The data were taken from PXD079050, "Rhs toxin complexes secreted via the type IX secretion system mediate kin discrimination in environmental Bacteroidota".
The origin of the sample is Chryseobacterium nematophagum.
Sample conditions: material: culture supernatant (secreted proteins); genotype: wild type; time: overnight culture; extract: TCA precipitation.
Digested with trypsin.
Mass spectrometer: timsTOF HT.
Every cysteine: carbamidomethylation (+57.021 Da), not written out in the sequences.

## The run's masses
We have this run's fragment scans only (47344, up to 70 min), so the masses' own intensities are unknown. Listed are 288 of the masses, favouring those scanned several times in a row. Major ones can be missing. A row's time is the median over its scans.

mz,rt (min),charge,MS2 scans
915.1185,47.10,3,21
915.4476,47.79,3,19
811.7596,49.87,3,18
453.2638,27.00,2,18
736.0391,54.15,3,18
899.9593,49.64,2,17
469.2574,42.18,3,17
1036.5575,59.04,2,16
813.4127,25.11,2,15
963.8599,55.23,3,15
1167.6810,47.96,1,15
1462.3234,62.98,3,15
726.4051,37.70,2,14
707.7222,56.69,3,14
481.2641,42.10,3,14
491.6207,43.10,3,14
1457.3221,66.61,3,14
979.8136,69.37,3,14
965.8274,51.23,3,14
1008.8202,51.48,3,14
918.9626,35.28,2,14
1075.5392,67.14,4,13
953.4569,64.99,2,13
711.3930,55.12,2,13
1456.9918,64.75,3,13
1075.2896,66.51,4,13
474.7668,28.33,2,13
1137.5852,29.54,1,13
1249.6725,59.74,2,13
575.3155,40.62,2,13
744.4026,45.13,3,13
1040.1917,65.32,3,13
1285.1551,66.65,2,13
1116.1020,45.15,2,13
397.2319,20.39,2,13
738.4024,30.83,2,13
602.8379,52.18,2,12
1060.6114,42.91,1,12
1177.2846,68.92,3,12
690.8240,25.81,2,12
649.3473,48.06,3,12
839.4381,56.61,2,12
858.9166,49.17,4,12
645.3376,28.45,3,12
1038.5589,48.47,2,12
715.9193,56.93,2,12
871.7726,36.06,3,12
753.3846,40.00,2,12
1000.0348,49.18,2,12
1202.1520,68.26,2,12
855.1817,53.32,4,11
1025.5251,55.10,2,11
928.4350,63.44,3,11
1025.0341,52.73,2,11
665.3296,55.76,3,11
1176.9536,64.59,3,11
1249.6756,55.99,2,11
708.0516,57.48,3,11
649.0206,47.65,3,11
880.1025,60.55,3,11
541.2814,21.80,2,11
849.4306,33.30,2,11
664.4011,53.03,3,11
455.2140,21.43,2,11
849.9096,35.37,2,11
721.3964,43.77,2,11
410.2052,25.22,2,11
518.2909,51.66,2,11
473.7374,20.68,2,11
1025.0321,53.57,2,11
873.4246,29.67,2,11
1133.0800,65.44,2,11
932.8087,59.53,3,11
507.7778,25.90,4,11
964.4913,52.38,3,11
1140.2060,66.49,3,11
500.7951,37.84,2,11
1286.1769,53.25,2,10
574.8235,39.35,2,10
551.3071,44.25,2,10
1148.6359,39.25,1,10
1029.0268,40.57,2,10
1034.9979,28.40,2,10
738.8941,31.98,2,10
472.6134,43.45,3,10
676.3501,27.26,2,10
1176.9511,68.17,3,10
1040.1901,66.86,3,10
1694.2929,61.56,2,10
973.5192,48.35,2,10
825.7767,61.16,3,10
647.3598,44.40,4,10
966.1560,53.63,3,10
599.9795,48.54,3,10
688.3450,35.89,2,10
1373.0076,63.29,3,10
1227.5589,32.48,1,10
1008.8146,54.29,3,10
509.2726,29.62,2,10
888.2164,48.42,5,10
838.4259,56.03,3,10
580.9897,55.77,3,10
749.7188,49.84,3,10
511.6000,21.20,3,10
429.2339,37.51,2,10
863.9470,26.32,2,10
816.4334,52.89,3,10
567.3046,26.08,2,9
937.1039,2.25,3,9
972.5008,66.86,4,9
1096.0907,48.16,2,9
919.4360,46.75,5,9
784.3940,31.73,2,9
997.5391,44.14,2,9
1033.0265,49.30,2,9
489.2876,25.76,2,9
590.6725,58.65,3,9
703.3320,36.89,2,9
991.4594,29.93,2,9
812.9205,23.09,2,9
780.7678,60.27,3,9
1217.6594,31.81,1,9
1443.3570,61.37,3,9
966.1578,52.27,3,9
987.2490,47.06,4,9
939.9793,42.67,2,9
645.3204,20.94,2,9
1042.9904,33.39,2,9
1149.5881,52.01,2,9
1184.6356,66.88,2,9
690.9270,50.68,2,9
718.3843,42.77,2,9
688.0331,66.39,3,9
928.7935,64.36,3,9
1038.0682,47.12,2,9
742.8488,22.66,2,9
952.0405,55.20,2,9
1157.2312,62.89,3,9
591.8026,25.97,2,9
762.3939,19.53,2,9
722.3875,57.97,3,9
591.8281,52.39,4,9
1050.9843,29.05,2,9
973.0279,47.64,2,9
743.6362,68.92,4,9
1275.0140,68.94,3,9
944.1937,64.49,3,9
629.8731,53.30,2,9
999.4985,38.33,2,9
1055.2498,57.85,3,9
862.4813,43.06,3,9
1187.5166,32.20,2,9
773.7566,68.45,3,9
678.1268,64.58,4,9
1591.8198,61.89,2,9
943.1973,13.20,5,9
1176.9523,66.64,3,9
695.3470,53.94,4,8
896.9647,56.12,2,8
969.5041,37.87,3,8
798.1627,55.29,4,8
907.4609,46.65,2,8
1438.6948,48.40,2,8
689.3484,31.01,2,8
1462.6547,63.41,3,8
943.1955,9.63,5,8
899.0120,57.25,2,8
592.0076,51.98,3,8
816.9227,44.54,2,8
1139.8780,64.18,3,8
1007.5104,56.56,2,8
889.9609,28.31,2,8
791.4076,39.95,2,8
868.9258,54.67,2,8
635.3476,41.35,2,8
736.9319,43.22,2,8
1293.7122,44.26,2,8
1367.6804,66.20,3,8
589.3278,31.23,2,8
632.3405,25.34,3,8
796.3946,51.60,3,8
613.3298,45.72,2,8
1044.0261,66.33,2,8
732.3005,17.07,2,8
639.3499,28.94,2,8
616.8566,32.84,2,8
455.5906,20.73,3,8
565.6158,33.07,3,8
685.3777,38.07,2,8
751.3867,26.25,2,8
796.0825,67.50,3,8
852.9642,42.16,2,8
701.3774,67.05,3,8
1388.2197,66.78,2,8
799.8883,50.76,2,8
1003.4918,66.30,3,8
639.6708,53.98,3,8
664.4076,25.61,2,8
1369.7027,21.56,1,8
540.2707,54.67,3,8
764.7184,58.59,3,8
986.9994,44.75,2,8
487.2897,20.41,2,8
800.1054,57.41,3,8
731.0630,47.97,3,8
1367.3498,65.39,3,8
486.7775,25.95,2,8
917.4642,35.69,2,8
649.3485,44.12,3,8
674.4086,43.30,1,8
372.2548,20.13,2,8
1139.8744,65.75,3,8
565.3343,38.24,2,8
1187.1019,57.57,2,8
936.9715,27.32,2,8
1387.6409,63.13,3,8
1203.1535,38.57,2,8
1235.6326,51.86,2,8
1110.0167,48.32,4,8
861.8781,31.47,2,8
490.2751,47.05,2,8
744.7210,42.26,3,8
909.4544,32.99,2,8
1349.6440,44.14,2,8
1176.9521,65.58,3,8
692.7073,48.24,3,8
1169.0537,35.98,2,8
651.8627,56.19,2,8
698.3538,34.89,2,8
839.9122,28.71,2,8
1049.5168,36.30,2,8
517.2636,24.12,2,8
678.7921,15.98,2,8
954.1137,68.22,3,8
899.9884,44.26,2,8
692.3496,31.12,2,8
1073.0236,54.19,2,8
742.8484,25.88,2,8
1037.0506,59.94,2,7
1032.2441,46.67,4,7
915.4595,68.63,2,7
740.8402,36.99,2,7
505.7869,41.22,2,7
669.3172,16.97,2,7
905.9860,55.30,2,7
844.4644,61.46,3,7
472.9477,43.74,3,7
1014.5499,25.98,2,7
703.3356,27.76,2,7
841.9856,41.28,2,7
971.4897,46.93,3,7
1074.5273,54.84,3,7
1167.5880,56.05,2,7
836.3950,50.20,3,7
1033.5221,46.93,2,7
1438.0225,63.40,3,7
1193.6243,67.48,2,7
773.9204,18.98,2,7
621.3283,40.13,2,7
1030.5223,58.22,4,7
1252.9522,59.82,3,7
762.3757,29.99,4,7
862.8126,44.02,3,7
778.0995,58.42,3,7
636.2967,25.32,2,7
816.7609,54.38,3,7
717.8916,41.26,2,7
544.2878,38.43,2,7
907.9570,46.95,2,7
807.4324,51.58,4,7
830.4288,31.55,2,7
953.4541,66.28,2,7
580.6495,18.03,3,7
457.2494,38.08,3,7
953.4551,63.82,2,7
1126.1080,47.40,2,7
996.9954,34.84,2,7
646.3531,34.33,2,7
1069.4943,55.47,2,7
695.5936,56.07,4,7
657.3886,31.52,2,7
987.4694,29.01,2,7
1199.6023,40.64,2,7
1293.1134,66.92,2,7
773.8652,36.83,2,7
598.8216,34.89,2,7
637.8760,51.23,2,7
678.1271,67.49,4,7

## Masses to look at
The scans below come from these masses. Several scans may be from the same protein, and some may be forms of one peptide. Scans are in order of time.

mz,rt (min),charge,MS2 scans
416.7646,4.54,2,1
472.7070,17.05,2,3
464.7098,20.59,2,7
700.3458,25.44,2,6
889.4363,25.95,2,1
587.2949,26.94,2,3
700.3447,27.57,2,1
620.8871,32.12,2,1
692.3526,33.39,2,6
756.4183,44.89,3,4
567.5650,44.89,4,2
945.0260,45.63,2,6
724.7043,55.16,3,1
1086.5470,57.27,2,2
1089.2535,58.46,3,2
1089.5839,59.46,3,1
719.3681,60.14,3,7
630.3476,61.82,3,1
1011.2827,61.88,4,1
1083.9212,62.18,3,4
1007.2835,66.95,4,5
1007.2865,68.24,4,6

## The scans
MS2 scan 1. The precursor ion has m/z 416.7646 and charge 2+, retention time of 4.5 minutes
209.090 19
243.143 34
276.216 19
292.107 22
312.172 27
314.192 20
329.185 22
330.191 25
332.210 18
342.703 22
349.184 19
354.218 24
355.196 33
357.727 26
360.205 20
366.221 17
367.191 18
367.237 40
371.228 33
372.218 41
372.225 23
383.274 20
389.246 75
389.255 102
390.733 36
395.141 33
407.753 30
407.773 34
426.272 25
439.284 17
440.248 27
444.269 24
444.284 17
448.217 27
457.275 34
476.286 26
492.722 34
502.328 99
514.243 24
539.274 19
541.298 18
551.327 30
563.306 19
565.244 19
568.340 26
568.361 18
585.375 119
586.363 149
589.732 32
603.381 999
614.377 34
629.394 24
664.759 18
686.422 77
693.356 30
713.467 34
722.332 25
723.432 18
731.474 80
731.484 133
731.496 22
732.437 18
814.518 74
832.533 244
Matched peaks:
389.255 → y3
502.328 → y4
603.381 → y5
731.474 → y6
444.284 → b4
686.422 → b6
372.225 → y3-NH3
585.375 → y5-H2O
586.363 → y5-NH3
713.467 → y6-H2O
357.727 → y6-NH3(2+)
426.272 → b4-H2O
541.298 → b5-NH3
407.753 → parent-H2O(2+)
243.143 → int(NK)
329.185 → int(TIN)
457.275 → int(KTIN)
Putative peptide: TKTINKK
Certainty: 90%

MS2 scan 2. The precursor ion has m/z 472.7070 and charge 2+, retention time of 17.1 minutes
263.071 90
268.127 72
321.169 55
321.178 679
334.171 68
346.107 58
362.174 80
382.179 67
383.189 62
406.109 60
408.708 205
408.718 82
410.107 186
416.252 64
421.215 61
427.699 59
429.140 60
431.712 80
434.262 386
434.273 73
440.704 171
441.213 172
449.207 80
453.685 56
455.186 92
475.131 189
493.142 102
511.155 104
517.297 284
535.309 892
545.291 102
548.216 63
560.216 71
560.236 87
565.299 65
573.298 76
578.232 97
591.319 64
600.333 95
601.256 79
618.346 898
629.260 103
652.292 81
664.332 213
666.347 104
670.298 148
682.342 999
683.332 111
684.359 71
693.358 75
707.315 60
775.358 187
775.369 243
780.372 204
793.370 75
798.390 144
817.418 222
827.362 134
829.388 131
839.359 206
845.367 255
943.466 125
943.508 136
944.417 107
Matched peaks:
321.178 → y3
434.262 → y4
535.309 → y5
682.342 → y6
829.388 → y7
263.071 → b2
410.107 → b3
511.155 → b4
416.252 → y4-H2O
517.297 → y5-H2O
618.346 → y6-CH4SO
664.332 → y6-H2O
346.107 → b3-CH4SO
493.142 → b4-H2O
944.417 → parent
362.174 → int(M[+15.9949]TI)
449.207 → int(M[+15.9949]TIS)
Putative peptide: DM[+15.9949]M[+15.9949]TISSK
Certainty: 99%

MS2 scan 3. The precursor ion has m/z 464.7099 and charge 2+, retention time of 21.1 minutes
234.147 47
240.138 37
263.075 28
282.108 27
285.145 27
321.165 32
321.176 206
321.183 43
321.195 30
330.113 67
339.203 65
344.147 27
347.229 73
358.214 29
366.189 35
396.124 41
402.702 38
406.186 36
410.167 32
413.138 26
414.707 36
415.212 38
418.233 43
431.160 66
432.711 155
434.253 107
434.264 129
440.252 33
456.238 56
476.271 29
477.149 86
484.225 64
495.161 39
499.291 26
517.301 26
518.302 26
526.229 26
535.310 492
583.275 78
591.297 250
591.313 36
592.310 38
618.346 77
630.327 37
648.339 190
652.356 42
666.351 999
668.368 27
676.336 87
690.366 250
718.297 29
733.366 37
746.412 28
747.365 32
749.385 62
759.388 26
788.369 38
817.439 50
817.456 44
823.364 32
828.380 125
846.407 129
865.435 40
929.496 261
Relative to scan 2, this peptide measures about 15.99 Da lighter. The peaks in common include scan 2's y3, y4 and y5. Shifted by that mass: that scan's b4 to 495.161, y6 to 666.351.
Matched peaks:
234.147 → y2
321.176 → y3
434.264 → y4
535.310 → y5
666.351 → y6
495.161 → b4
517.301 → y5-H2O
648.339 → y6-H2O
749.385 → y7-CH4SO
330.113 → b3-CH4SO
431.160 → b4-CH4SO
477.149 → b4-H2O
432.711 → parent-CH4SO(2+)
Putative peptide: DM[+15.9949]MTISSK
Certainty: 99%

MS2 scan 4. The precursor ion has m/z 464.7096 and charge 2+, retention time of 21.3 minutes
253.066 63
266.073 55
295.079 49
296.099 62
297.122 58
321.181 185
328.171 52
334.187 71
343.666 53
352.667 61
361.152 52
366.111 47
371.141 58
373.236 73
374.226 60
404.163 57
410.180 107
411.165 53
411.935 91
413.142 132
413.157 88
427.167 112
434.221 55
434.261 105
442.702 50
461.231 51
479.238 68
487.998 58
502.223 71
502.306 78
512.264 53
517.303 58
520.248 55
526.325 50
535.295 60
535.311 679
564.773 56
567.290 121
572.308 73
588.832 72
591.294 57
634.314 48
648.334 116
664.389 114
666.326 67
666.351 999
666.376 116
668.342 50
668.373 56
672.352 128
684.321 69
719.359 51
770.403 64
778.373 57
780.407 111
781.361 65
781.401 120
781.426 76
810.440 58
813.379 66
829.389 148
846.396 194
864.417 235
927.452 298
The same precursor as scan 3 and at about the same time. Shared peaks include that scan's y3, y4, y5 and y6.
Matched peaks:
321.181 → y3
434.261 → y4
535.311 → y5
666.351 → y6
813.379 → y7
517.303 → y5-H2O
648.334 → y6-H2O
366.111 → a3
Putative peptide: DM[+15.9949]MTISSK
Certainty: 98%

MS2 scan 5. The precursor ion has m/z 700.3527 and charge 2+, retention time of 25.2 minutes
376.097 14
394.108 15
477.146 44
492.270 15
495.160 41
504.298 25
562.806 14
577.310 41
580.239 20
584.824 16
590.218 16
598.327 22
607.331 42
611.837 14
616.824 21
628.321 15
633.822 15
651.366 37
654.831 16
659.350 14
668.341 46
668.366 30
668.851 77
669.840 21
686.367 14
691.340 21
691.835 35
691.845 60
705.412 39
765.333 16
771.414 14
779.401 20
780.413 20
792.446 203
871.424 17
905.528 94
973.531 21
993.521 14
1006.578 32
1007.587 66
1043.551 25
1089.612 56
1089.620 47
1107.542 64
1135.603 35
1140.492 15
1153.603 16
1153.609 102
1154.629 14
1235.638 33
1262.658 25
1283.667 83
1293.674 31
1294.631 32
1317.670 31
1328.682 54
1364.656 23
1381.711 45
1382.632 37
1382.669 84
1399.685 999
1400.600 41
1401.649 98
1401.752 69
Against scan 3, this peptide measures about 471.29 Da heavier. Shared peaks include that scan's b4. Moved by the same mass: that scan's y3 to 792.446 (y7 here), y5 to 1006.578 (y9 here).
Matched peaks:
705.412 → y6
792.446 → y7
905.528 → y8
1006.578 → y9
1153.609 → y10
577.310 → y10(2+)
394.108 → b3
495.160 → b4
1140.492 → b10
1089.612 → y10-CH4SO
1135.603 → y10-H2O
633.822 → y11-H2O(2+)
376.097 → b3-H2O
477.146 → b4-H2O
668.341 → parent-CH4SO(2+)
691.340 → parent-H2O(2+)
691.835 → parent-NH3(2+)
1399.685 → parent
Putative peptide: DMM[+15.9949]TISSKETLK
Certainty: 90%

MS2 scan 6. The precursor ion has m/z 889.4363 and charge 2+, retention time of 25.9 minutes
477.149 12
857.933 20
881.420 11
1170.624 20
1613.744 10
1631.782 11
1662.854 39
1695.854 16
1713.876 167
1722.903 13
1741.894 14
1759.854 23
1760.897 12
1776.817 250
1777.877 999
Matched peaks:
1170.624 → y10
1662.854 → y14
1631.782 → b14
477.149 → b4-H2O
1613.744 → b14-H2O
1777.877 → parent
Putative peptide: DM[+15.9949]MTISSKETLKSYK
Certainty: 30%
Other contenders: DMM[+15.9949]TISSKETLKSYK (confidence 30%)
The fragments leave the site open.

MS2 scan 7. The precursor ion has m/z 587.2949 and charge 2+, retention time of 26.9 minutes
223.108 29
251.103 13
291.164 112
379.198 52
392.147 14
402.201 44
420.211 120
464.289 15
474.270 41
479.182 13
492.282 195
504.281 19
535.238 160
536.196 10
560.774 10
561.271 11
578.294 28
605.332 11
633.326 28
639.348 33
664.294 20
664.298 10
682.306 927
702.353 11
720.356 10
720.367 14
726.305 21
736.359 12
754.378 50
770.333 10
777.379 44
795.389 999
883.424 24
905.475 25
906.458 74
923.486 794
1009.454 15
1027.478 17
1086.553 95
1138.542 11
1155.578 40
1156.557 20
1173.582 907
Matched peaks:
291.164 → y3
420.211 → y4
535.238 → y5
682.306 → y6
795.389 → y7
923.486 → y8
1086.553 → y9
251.103 → b2
379.198 → b3
492.282 → b4
639.348 → b5
754.378 → b6
883.424 → b7
1027.478 → b9
402.201 → y4-H2O
664.294 → y6-H2O
777.379 → y7-H2O
905.475 → y8-H2O
906.458 → y8-NH3
474.270 → b4-H2O
1009.454 → b9-H2O
223.108 → a2
464.289 → a4
578.294 → parent-H2O(2+)
1173.582 → parent
392.147 → int(FDE)
479.182 → int(FDES)
504.281 → int(KIFD)
Putative peptide: SYKIFDESGK
Certainty: 99%

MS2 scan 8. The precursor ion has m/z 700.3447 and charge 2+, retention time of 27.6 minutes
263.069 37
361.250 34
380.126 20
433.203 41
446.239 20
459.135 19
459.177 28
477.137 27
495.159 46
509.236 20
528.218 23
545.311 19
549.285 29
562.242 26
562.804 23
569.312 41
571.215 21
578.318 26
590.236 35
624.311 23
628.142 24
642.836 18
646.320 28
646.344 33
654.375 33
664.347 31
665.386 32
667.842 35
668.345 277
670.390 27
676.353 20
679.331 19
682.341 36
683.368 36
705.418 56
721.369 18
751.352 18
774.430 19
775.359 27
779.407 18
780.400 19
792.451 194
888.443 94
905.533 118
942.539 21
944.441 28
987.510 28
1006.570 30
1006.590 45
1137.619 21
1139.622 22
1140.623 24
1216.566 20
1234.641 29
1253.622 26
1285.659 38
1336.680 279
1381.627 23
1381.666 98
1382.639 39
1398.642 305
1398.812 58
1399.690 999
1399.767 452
Same precursor as scan 5, but 2 min later. A modification may sit on another residue here, which would move the fragments between the two sites. The peaks in common include scan 5's b4, y6, y7, y8 and y9.
Matched peaks:
361.250 → y3
705.418 → y6
792.451 → y7
905.533 → y8
1006.570 → y9
1137.619 → y10
569.312 → y10(2+)
642.836 → y11(2+)
263.069 → b2
495.159 → b4
774.430 → y7-H2O
590.236 → b5-H2O
562.242 → b10-NH3(2+)
668.345 → parent-CH4SO(2+)
1399.690 → parent
Putative peptide: DM[+15.9949]MTISSKETLK
Certainty: 99%
Probable co-eluting peptide: VEGQVINVEGNDK/2 at m/z 700.85, with y4 433.203, y7 775.359, y8 888.443, y9 987.510

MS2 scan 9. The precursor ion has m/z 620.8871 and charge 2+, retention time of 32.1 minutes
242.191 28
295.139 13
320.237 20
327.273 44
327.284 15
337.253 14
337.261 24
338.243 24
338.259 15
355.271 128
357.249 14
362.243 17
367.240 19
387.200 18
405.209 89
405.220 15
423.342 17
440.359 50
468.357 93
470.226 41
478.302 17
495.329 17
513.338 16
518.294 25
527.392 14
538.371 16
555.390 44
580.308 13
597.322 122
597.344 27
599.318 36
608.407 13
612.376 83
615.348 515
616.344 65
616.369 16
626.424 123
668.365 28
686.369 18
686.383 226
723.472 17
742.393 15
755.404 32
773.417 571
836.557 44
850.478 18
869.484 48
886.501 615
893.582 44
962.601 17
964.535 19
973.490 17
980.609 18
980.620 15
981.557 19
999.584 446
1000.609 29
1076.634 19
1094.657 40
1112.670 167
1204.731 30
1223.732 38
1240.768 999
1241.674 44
Matched peaks:
405.209 → y4
518.294 → y5
615.348 → y6
686.383 → y7
773.417 → y8
886.501 → y9
999.584 → y10
1112.670 → y11
355.271 → b3
468.357 → b4
555.390 → b5
626.424 → b6
723.472 → b7
362.243 → b7(2+)
836.557 → b8
893.582 → b9
980.609 → b10
1094.657 → b11
387.200 → y4-H2O
755.404 → y8-H2O
337.261 → b3-H2O
338.243 → b3-NH3
962.601 → b10-H2O
327.273 → a3
440.359 → a4
527.392 → a5
612.376 → parent-NH3(2+)
1240.768 → parent
Putative peptide: KLILSAPLGSNK
Certainty: 99%

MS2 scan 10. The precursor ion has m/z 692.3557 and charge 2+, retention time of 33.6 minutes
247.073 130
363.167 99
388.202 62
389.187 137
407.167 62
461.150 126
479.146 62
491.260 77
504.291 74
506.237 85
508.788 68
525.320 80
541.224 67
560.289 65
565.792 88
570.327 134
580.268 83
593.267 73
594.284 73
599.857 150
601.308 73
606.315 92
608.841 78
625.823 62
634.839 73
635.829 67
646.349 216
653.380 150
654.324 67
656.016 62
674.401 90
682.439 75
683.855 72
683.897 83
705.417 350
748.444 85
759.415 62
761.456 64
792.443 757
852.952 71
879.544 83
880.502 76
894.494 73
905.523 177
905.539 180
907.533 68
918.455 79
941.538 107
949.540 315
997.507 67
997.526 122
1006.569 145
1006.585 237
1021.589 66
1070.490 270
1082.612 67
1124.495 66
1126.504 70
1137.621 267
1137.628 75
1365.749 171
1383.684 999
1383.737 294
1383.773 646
Against scan 8, the neutral mass is about 15.98 Da lighter. Shared peaks include that scan's y6, y7, y8, y9 and y10. Moved by the same mass, divided by the ion's charge: scan 8's y11(2+) to 634.839.
Matched peaks:
705.417 → y6
792.443 → y7
905.523 → y8
1006.585 → y9
1137.621 → y10
634.839 → y11(2+)
247.073 → b2
1124.495 → b10
625.823 → y11-H2O(2+)
461.150 → b4-H2O
1383.684 → parent
Putative peptide: DMMTISSKETLK
Certainty: 90%

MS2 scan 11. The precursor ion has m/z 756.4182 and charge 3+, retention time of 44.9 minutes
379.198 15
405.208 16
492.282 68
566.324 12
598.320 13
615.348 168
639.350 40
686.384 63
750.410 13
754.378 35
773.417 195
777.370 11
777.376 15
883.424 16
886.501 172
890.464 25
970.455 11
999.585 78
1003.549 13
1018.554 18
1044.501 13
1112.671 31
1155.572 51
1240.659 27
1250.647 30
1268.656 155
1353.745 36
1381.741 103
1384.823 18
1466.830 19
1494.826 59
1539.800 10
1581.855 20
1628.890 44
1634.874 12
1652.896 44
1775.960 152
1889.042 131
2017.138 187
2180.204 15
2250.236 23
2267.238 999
Compared with scan 9, the neutral mass is about 1026.47 Da heavier. Shared peaks include that scan's y4, y6, y7, y8, y9, y10 and y11. Moved by the same mass: that scan's b3 to 1381.741 (b12 here), b4 to 1494.826 (b13 here), b5 to 1581.855 (b14 here), b6 to 1652.896 (b15 here).
Matched peaks:
405.208 → y4
615.348 → y6
686.384 → y7
773.417 → y8
886.501 → y9
999.585 → y10
1112.671 → y11
1384.823 → y14
1628.890 → y16
1775.960 → y17
1889.042 → y18
2017.138 → y19
2180.204 → y20
379.198 → b3
492.282 → b4
639.350 → b5
754.378 → b6
883.424 → b7
970.455 → b8
1155.572 → b10
1268.656 → b11
1381.741 → b12
1494.826 → b13
1581.855 → b14
1652.896 → b15
598.320 → y6-NH3
1250.647 → b11-H2O
1634.874 → b15-H2O
1240.659 → a11
1353.745 → a12
1466.830 → a13
750.410 → parent-H2O(3+)
2267.238 → parent
Putative peptide: SYKIFDESGKLILSAPLGSNK
Certainty: 99%

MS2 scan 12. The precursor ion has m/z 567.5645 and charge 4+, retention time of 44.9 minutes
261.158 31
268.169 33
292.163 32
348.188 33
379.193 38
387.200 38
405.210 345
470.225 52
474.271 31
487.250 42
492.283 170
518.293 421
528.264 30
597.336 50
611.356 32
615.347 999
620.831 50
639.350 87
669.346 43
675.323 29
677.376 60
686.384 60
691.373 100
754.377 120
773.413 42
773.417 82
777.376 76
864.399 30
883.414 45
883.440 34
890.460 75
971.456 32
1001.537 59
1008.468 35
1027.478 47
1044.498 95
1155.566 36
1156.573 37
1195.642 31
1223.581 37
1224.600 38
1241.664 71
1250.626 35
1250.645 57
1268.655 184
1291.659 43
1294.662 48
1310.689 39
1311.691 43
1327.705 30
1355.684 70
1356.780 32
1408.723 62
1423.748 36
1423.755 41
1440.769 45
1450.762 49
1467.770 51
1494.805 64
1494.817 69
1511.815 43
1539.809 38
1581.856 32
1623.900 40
The same neutral mass as scan 11, at another charge and at about the same time. The peaks in common include scan 11's b10, b11, b13, b14, y4, y6, y7 and y8.
Matched peaks:
261.158 → y2
348.188 → y3
405.210 → y4
518.293 → y5
615.347 → y6
686.384 → y7
773.417 → y8
379.193 → b3
492.283 → b4
639.350 → b5
754.377 → b6
883.414 → b7
1027.478 → b9
1155.566 → b10
1268.655 → b11
691.373 → b12(2+)
1494.817 → b13
1581.856 → b14
387.200 → y4-H2O
597.336 → y6-H2O
474.271 → b4-H2O
1250.645 → b11-H2O
611.356 → a5
1156.573 → b10 iso1
Putative peptide: SYKIFDESGKLILSAPLGSNK
Certainty: 99%

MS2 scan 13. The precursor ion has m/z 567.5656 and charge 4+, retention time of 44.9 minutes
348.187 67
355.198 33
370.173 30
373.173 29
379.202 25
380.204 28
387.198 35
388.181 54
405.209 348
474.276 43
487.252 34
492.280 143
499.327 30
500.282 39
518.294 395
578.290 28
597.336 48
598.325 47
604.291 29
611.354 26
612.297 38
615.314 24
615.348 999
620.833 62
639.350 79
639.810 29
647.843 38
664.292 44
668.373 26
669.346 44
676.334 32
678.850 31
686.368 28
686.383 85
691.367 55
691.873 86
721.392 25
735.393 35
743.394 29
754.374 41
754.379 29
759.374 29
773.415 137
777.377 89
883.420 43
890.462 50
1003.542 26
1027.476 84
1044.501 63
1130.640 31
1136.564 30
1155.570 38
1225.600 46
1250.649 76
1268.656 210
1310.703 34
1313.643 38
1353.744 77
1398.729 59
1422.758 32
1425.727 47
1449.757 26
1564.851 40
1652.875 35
The same neutral mass as scan 11, at another charge and at about the same time. The peaks in common include scan 11's b7, b10, b11, b15, y4, y6, y7 and y8.
Matched peaks:
348.187 → y3
405.209 → y4
518.294 → y5
615.348 → y6
686.383 → y7
773.415 → y8
379.202 → b3
492.280 → b4
639.350 → b5
754.379 → b6
883.420 → b7
1027.476 → b9
1155.570 → b10
578.290 → b10(2+)
1268.656 → b11
691.367 → b12(2+)
1652.875 → b15
387.198 → y4-H2O
388.181 → y4-NH3
500.282 → y5-H2O
597.336 → y6-H2O
598.325 → y6-NH3
668.373 → y7-H2O
474.276 → b4-H2O
1250.649 → b11-H2O
611.354 → a5
355.198 → int(PLGS)
691.873 → b12(2+) iso1
Putative peptide: SYKIFDESGKLILSAPLGSNK
Certainty: 99%

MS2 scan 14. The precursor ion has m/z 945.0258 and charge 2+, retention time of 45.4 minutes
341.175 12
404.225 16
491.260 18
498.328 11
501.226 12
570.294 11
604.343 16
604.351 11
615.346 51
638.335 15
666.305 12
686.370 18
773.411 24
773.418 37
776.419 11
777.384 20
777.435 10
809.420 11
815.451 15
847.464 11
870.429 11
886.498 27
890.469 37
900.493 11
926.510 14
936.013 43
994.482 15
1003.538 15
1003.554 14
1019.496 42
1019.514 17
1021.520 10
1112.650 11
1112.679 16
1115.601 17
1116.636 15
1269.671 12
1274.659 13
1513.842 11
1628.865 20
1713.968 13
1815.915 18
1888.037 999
Compared with scan 12, this peptide measures about 378.19 Da lighter. The peaks in common include scan 12's y6, y7 and y8. Moved by the same mass: scan 12's b10 to 777.384 (b7 here), b11 to 890.469 (b8 here), b13 to 1116.636 (b10 here).
Matched peaks:
615.346 → y6
686.370 → y7
773.418 → y8
886.498 → y9
1112.679 → y11
1513.842 → y15
777.384 → b7
890.469 → b8
1003.554 → b9
1116.636 → b10
1628.865 → b16
936.013 → parent-H2O(2+)
Putative peptide: IFDESGKLILSAPLGSNK
Certainty: 90%

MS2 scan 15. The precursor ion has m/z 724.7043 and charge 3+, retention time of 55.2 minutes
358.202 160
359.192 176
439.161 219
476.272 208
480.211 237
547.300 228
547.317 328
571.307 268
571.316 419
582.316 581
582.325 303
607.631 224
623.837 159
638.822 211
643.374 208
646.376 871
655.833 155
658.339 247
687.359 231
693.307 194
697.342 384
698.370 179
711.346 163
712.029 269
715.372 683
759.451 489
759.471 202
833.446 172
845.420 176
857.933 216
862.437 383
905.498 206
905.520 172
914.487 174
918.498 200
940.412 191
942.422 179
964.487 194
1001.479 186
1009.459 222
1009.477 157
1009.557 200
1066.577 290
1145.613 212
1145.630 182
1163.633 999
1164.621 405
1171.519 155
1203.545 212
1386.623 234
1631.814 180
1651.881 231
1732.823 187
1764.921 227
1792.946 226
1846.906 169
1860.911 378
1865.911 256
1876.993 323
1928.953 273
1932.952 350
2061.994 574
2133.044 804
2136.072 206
Matched peaks:
476.272 → y4
547.317 → y5
646.376 → y6
759.451 → y7
1009.557 → y9
1066.577 → y10
1163.633 → y11
582.316 → y11(2+)
655.833 → y12(2+)
857.933 → y16(2+)
571.307 → b5
658.339 → b6
715.372 → b7
862.437 → b8
1009.459 → b9
359.192 → y3-H2O
905.498 → y8-NH3
1145.613 → y11-H2O
623.837 → y12-CH4SO(2+)
1764.921 → y17-CH4SO
697.342 → b7-H2O
845.420 → b8-NH3
439.161 → int(SGFM[+15.9949])
Putative peptide: TEINLSGFM[+15.9949]PGSYIVAVETK
Certainty: 99%

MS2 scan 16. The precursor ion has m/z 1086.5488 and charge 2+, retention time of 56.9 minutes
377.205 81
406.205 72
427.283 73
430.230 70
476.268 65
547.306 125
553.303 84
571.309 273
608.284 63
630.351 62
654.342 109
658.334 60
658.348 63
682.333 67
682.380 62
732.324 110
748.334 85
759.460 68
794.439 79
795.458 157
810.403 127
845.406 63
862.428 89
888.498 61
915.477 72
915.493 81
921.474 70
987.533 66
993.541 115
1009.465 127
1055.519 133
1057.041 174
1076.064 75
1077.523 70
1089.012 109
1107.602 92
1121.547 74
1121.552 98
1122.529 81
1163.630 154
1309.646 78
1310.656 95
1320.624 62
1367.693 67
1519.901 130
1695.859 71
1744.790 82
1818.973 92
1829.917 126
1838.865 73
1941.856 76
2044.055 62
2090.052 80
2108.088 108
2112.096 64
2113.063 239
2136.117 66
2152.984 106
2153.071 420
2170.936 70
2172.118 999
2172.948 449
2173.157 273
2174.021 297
The same neutral mass as scan 15, at another charge, but 2 min later. Recurring here: that scan's b5, b6, b8, b9, y4, y5, y7 and y11.
Matched peaks:
377.205 → y3
476.268 → y4
547.306 → y5
759.460 → y7
1163.630 → y11
1310.656 → y12
571.309 → b5
658.334 → b6
862.428 → b8
1009.465 → b9
553.303 → b5-H2O
845.406 → b8-NH3
Putative peptide: TEINLSGFM[+15.9949]PGSYIVAVETK
Certainty: 90%

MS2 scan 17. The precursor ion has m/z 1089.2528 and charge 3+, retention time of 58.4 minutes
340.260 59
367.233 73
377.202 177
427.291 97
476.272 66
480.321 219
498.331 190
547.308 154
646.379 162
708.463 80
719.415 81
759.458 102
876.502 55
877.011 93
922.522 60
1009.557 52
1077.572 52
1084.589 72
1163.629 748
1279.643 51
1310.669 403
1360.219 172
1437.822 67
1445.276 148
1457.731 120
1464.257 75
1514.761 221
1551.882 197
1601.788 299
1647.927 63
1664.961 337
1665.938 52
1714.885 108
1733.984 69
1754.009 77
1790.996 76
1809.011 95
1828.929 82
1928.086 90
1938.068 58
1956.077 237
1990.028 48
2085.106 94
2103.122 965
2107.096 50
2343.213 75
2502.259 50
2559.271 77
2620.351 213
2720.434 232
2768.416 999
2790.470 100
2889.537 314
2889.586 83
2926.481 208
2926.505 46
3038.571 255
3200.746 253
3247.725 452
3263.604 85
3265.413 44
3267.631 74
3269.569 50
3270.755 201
Relative to scan 15, this peptide measures about 1093.65 Da heavier. Recurring here: scan 15's y4, y5, y6, y7, y9 and y11. Shifted by that mass: that scan's b5 to 1664.961 (b16 here), b7 to 1809.011 (b18 here), b8 to 1956.077 (b19 here), b9 to 2103.122 (b20 here).
Matched peaks:
377.202 → y3
476.272 → y4
547.308 → y5
646.379 → y6
759.458 → y7
922.522 → y8
1009.557 → y9
1163.629 → y11
1310.669 → y12
1457.731 → y13
1514.761 → y14
1601.788 → y15
1714.885 → y16
1828.929 → y17
1279.643 → y24(2+)
2768.416 → y26
2926.481 → y28
340.260 → b3
427.291 → b4
498.331 → b5
708.463 → b7
1437.822 → b14
719.415 → b14(2+)
1551.882 → b15
1664.961 → b16
876.502 → b17(2+)
1809.011 → b18
1956.077 → b19
2103.122 → b20
2620.351 → b25
1360.219 → b26(2+)
2790.470 → b27
2889.537 → b28
1445.276 → b28(2+)
480.321 → b5-H2O
1647.927 → b16-NH3
1733.984 → b17-H2O
1790.996 → b18-H2O
1938.068 → b19-H2O
2085.106 → b20-H2O
1928.086 → a19
Putative peptide: LILSAPLGSNKTEINLSGFM[+15.9949]PGSYIVAVETK
Certainty: 99%

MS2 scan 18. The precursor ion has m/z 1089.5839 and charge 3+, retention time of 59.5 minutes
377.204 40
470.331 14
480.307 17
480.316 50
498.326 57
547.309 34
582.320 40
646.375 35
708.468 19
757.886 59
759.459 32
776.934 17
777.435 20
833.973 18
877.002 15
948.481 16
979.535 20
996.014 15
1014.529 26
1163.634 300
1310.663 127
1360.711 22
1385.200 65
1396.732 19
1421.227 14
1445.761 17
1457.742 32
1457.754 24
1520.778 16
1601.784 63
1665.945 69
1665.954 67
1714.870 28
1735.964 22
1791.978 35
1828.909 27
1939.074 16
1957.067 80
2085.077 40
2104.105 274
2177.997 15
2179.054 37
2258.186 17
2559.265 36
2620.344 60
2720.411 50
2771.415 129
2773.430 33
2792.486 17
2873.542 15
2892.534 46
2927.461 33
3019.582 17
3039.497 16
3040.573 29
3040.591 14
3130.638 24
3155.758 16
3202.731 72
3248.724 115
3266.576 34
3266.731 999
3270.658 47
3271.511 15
Against scan 17, this peptide measures about 0.99 Da heavier. Shared peaks include scan 17's y6, y7, y11, y12, y13, y15, y16 and y17. Shifted by that mass, divided by the ion's charge: scan 17's b16 to 1665.945, b17(2+) to 877.002, b19 to 1957.067, b20 to 2104.105, b26(2+) to 1360.711.
Matched peaks:
377.204 → y3
547.309 → y5
646.375 → y6
759.459 → y7
1163.634 → y11
582.320 → y11(2+)
1310.663 → y12
1457.742 → y13
757.886 → y14(2+)
1601.784 → y15
1714.870 → y16
1828.909 → y17
2559.265 → y24
1385.200 → y26(2+)
2927.461 → y28
3040.573 → y29
1520.778 → y29(2+)
498.326 → b5
708.468 → b7
776.934 → b15(2+)
1665.945 → b16
877.002 → b17(2+)
1957.067 → b19
2104.105 → b20
2258.186 → b22
2720.411 → b26
1360.711 → b26(2+)
1445.761 → b28(2+)
3019.582 → b29
480.316 → b5-H2O
1735.964 → b17-NH3
1791.978 → b18-H2O
1939.074 → b19-H2O
2773.430 → b27-H2O
2873.542 → b28-NH3
470.331 → a5
3266.731 → parent
777.435 → b15(2+) iso1
Putative peptide: LILSAPLGSN[+0.9840]KTEINLSGFM[+15.9949]PGSYIVAVETK
Certainty: 80%
Other contenders: LILSAPLGSNKTEIN[+0.9840]LSGFM[+15.9949]PGSYIVAVETK (confidence 10%)
The fragments leave the site open.

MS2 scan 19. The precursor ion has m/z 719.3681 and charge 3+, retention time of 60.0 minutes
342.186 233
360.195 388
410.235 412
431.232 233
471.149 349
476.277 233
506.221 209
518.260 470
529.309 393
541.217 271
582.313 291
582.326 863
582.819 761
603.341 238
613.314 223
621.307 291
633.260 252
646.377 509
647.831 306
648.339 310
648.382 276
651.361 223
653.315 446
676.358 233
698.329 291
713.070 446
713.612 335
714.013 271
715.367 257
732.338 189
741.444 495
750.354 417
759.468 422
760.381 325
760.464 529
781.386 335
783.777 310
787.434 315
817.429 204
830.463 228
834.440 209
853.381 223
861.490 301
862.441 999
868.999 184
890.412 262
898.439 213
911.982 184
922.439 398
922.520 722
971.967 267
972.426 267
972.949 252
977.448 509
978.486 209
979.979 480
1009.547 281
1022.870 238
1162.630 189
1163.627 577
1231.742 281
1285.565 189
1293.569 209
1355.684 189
Against scan 16, the neutral mass is about 16.00 Da lighter. Shared peaks include that scan's b8, y4, y7 and y11.
Matched peaks:
476.277 → y4
646.377 → y6
759.468 → y7
922.520 → y8
1009.547 → y9
1163.627 → y11
582.313 → y11(2+)
647.831 → y12(2+)
715.367 → b7
862.441 → b8
741.444 → y7-H2O
898.439 → y17-NH3(2+)
698.329 → b7-NH3
834.440 → a8
518.260 → int(PGSYI)
Putative peptide: TEINLSGFMPGSYIVAVETK
Certainty: 90%

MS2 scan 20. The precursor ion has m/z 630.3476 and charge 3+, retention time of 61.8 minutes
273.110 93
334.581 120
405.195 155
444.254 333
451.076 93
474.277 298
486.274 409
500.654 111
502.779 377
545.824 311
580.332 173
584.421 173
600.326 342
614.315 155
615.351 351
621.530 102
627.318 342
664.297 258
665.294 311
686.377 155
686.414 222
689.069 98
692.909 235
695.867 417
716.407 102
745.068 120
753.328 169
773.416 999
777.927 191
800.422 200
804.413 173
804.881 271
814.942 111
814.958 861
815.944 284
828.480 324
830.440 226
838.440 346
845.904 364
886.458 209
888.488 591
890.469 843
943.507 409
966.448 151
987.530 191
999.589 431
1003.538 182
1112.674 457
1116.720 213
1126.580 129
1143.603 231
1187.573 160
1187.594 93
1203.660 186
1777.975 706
Same neutral mass as scan 14, at another charge, but 16 min later. Recurring here: that scan's b8, b9, y6, y7, y8 and y11.
Matched peaks:
615.351 → y6
686.377 → y7
773.416 → y8
999.589 → y10
1112.674 → y11
692.909 → y14(2+)
888.488 → y17(2+)
890.469 → b8
1003.538 → b9
1203.660 → b11
814.942 → b16(2+)
Putative peptide: IFDESGKLILSAPLGSNK
Certainty: 99%

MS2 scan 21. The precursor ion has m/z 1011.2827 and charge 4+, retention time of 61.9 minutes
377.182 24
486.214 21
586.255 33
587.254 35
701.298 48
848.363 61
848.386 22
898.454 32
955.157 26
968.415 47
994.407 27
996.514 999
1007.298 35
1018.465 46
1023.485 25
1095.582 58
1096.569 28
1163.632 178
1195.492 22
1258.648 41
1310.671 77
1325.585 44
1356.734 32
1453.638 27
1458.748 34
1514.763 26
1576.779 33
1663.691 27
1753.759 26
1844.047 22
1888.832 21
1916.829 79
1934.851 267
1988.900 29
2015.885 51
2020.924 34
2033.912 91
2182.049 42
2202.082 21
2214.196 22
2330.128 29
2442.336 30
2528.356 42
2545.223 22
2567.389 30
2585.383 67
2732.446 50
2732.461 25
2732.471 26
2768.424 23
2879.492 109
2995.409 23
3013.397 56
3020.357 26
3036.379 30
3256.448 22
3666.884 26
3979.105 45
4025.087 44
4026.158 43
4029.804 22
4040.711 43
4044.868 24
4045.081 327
Compared with scan 17, the neutral mass is about 776.37 Da heavier. Shared peaks include scan 17's y11, y12, y14 and y26. Moved by the same mass: that scan's b14 to 2214.196 (b21 here), b18 to 2585.383 (b25 here), b19 to 2732.446 (b26 here), b20 to 2879.492 (b27 here).
Matched peaks:
1163.632 → y11
1310.671 → y12
1514.763 → y14
2768.424 → y26
3666.884 → y35
2214.196 → b21
2528.356 → b24
2585.383 → b25
2732.446 → b26
2879.492 → b27
2567.389 → b25-H2O
Putative peptide: IFDESGKLILSAPLGSNKTEINLSGFM[+15.9949]PGSYIVAVETK
Certainty: 60%

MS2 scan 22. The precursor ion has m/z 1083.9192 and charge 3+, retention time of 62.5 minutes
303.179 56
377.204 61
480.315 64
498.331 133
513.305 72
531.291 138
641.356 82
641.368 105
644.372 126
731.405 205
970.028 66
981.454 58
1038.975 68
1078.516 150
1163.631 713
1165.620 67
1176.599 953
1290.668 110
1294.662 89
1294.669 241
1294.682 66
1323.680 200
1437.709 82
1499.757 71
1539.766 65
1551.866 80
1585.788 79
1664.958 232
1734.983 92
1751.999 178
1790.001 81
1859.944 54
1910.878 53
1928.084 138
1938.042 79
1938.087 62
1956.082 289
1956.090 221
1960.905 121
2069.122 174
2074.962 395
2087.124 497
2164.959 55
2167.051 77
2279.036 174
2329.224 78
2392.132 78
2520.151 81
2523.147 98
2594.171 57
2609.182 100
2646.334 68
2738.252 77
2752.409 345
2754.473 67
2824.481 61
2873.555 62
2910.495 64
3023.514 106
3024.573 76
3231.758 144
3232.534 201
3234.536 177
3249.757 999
Compared with scan 17, this peptide measures about 16.00 Da lighter. Shared peaks include that scan's b5, b15, b16, b19, y3 and y11. Moved by the same mass: scan 17's b20 to 2087.124, b28 to 2873.555, y12 to 1294.669, y15 to 1585.788, y26 to 2752.409.
Matched peaks:
377.204 → y3
1163.631 → y11
1294.669 → y12
1585.788 → y15
2752.409 → y26
2910.495 → y28
498.331 → b5
1551.866 → b15
1664.958 → b16
1751.999 → b17
1956.082 → b19
2087.124 → b20
2873.555 → b28
480.315 → b5-H2O
1734.983 → b17-NH3
1938.087 → b19-H2O
970.028 → b19-NH3(2+)
2069.122 → b20-H2O
1928.084 → a19
3249.757 → parent
Putative peptide: LILSAPLGSNKTEINLSGFMPGSYIVAVETK
Certainty: 90%
Probable co-eluting peptide: VQTALQSMLNGFYDSGTNFPANYSIDIQR/3 at m/z 1084.19, with y2 303.179, b5 513.305, y4 531.291, y5 644.372, y6 731.405, y10 1176.599, y12 1437.709, y17 1960.905, b19 2074.962, y20 2279.036, y21 2392.132, b23 2520.151, y24 2738.252

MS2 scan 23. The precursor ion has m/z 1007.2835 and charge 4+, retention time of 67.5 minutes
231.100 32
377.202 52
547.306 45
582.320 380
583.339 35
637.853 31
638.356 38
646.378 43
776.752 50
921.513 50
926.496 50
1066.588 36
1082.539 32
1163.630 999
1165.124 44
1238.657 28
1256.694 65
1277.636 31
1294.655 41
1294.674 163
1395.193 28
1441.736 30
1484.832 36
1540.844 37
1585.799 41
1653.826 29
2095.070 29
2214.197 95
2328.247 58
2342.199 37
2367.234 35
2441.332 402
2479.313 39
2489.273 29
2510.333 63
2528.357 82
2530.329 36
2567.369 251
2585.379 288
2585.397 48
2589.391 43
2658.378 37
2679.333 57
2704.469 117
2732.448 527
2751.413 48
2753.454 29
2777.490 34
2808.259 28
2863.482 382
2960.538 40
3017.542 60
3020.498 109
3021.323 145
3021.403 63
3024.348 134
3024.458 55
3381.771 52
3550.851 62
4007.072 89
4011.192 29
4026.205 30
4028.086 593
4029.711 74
Compared with scan 22, the neutral mass is about 776.37 Da heavier. Shared peaks include that scan's y3, y11, y12 and y15. Shifted by that mass: scan 22's b15 to 2328.247 (b22 here), b16 to 2441.332 (b23 here), b17 to 2528.357 (b24 here), b19 to 2732.448 (b26 here), b20 to 2863.482 (b27 here).
Matched peaks:
377.202 → y3
547.306 → y5
646.378 → y6
1163.630 → y11
582.320 → y11(2+)
1294.674 → y12
1441.736 → y13
1585.799 → y15
637.853 → b12(2+)
1484.832 → b14
2214.197 → b21
2328.247 → b22
776.752 → b22(3+)
2441.332 → b23
2528.357 → b24
2585.379 → b25
2732.448 → b26
2863.482 → b27
2960.538 → b28
3017.542 → b29
3550.851 → b34
1277.636 → y12-NH3
1256.694 → b12-H2O
2510.333 → b24-H2O
2567.369 → b25-H2O
2704.469 → a26
638.356 → b12(2+) iso1
Putative peptide: IFDESGKLILSAPLGSNKTEINLSGFMPGSYIVAVETK
Certainty: 90%

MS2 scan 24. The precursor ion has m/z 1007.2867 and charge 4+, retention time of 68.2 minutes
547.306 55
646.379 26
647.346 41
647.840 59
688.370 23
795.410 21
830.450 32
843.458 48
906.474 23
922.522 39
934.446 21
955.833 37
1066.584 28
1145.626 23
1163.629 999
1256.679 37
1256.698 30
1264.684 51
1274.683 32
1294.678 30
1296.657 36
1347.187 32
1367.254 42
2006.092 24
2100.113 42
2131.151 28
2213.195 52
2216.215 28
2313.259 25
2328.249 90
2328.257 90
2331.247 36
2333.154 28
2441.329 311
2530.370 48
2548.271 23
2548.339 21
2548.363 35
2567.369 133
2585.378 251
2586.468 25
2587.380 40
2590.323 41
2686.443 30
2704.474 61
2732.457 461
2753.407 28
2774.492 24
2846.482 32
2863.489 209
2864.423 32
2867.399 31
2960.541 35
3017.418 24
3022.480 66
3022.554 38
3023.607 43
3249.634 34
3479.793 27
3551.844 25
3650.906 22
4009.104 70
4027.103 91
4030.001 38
The same precursor as scan 23. Recurring here: scan 23's b25, b26, b27, b28, y5, y6, y11 and y12.
Matched peaks:
547.306 → y5
646.379 → y6
922.522 → y8
1066.584 → y10
1163.629 → y11
1294.678 → y12
647.840 → y12(2+)
3023.607 → y29
1145.626 → y33(3+)
3650.906 → y35
1274.683 → b12
2328.249 → b22
2441.329 → b23
1264.684 → b24(2+)
843.458 → b24(3+)
2585.378 → b25
2732.457 → b26
2863.489 → b27
2960.541 → b28
3479.793 → b33
1256.679 → b12-H2O
2567.369 → b25-H2O
2846.482 → b27-NH3
3249.634 → b31-H2O
Putative peptide: IFDESGKLILSAPLGSNKTEINLSGFMPGSYIVAVETK
Certainty: 90%

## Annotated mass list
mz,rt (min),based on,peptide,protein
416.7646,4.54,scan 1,TKTINKK,T9SS C-terminal target domain-containing protein (A0A3M7L5X6)
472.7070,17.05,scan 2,DM[+15.9949]M[+15.9949]TISSK,T9SS C-terminal target domain-containing protein (A0A3M7L5X6)
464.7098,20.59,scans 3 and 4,DM[+15.9949]MTISSK,T9SS C-terminal target domain-containing protein (A0A3M7L5X6)
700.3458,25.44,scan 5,DMM[+15.9949]TISSKETLK,T9SS C-terminal target domain-containing protein (A0A3M7L5X6)
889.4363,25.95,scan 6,DM[+15.9949]MTISSKETLKSYK (only a guess),"T9SS C-terminal target domain-containing protein (A0A3M7L5X6), if the peptide is right"
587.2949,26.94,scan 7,SYKIFDESGK,T9SS C-terminal target domain-containing protein (A0A3M7L5X6)
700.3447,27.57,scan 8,DM[+15.9949]MTISSKETLK,T9SS C-terminal target domain-containing protein (A0A3M7L5X6)
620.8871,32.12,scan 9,KLILSAPLGSNK,T9SS C-terminal target domain-containing protein (A0A3M7L5X6)
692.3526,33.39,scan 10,DMMTISSKETLK,T9SS C-terminal target domain-containing protein (A0A3M7L5X6)
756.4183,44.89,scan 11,SYKIFDESGKLILSAPLGSNK,T9SS C-terminal target domain-containing protein (A0A3M7L5X6)
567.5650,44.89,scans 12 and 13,SYKIFDESGKLILSAPLGSNK,T9SS C-terminal target domain-containing protein (A0A3M7L5X6)
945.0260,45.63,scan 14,IFDESGKLILSAPLGSNK,T9SS C-terminal target domain-containing protein (A0A3M7L5X6)
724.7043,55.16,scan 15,TEINLSGFM[+15.9949]PGSYIVAVETK,T9SS C-terminal target domain-containing protein (A0A3M7L5X6)
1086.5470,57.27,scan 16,TEINLSGFM[+15.9949]PGSYIVAVETK,T9SS C-terminal target domain-containing protein (A0A3M7L5X6)
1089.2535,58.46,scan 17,LILSAPLGSNKTEINLSGFM[+15.9949]PGSYIVAVETK,T9SS C-terminal target domain-containing protein (A0A3M7L5X6)
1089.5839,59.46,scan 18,LILSAPLGSN[+0.9840]KTEINLSGFM[+15.9949]PGSYIVAVETK (site uncertain),T9SS C-terminal target domain-containing protein (A0A3M7L5X6)
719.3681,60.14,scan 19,TEINLSGFMPGSYIVAVETK,T9SS C-terminal target domain-containing protein (A0A3M7L5X6)
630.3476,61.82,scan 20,IFDESGKLILSAPLGSNK,T9SS C-terminal target domain-containing protein (A0A3M7L5X6)
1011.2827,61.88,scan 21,IFDESGKLILSAPLGSNKTEINLSGFM[+15.9949]PGSYIVAVETK (uncertain),"T9SS C-terminal target domain-containing protein (A0A3M7L5X6), if the peptide is right"
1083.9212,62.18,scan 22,LILSAPLGSNKTEINLSGFMPGSYIVAVETK,T9SS C-terminal target domain-containing protein (A0A3M7L5X6)
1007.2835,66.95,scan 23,IFDESGKLILSAPLGSNKTEINLSGFMPGSYIVAVETK,T9SS C-terminal target domain-containing protein (A0A3M7L5X6)
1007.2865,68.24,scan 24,IFDESGKLILSAPLGSNKTEINLSGFMPGSYIVAVETK,T9SS C-terminal target domain-containing protein (A0A3M7L5X6)

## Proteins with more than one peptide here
- Scans 1, 2, 3, 4, 5, 7, 8, 9, 10, 11, 12, 13, 14, 15, 16, 17, 18, 19, 20, 22, 23 and 24: 10 peptides of T9SS C-terminal target domain-containing protein (D1632_17685, A0A3M7L5X6). These scans cover residues 215-274 of its 278 residues. Scans 6 and 21 may belong here too.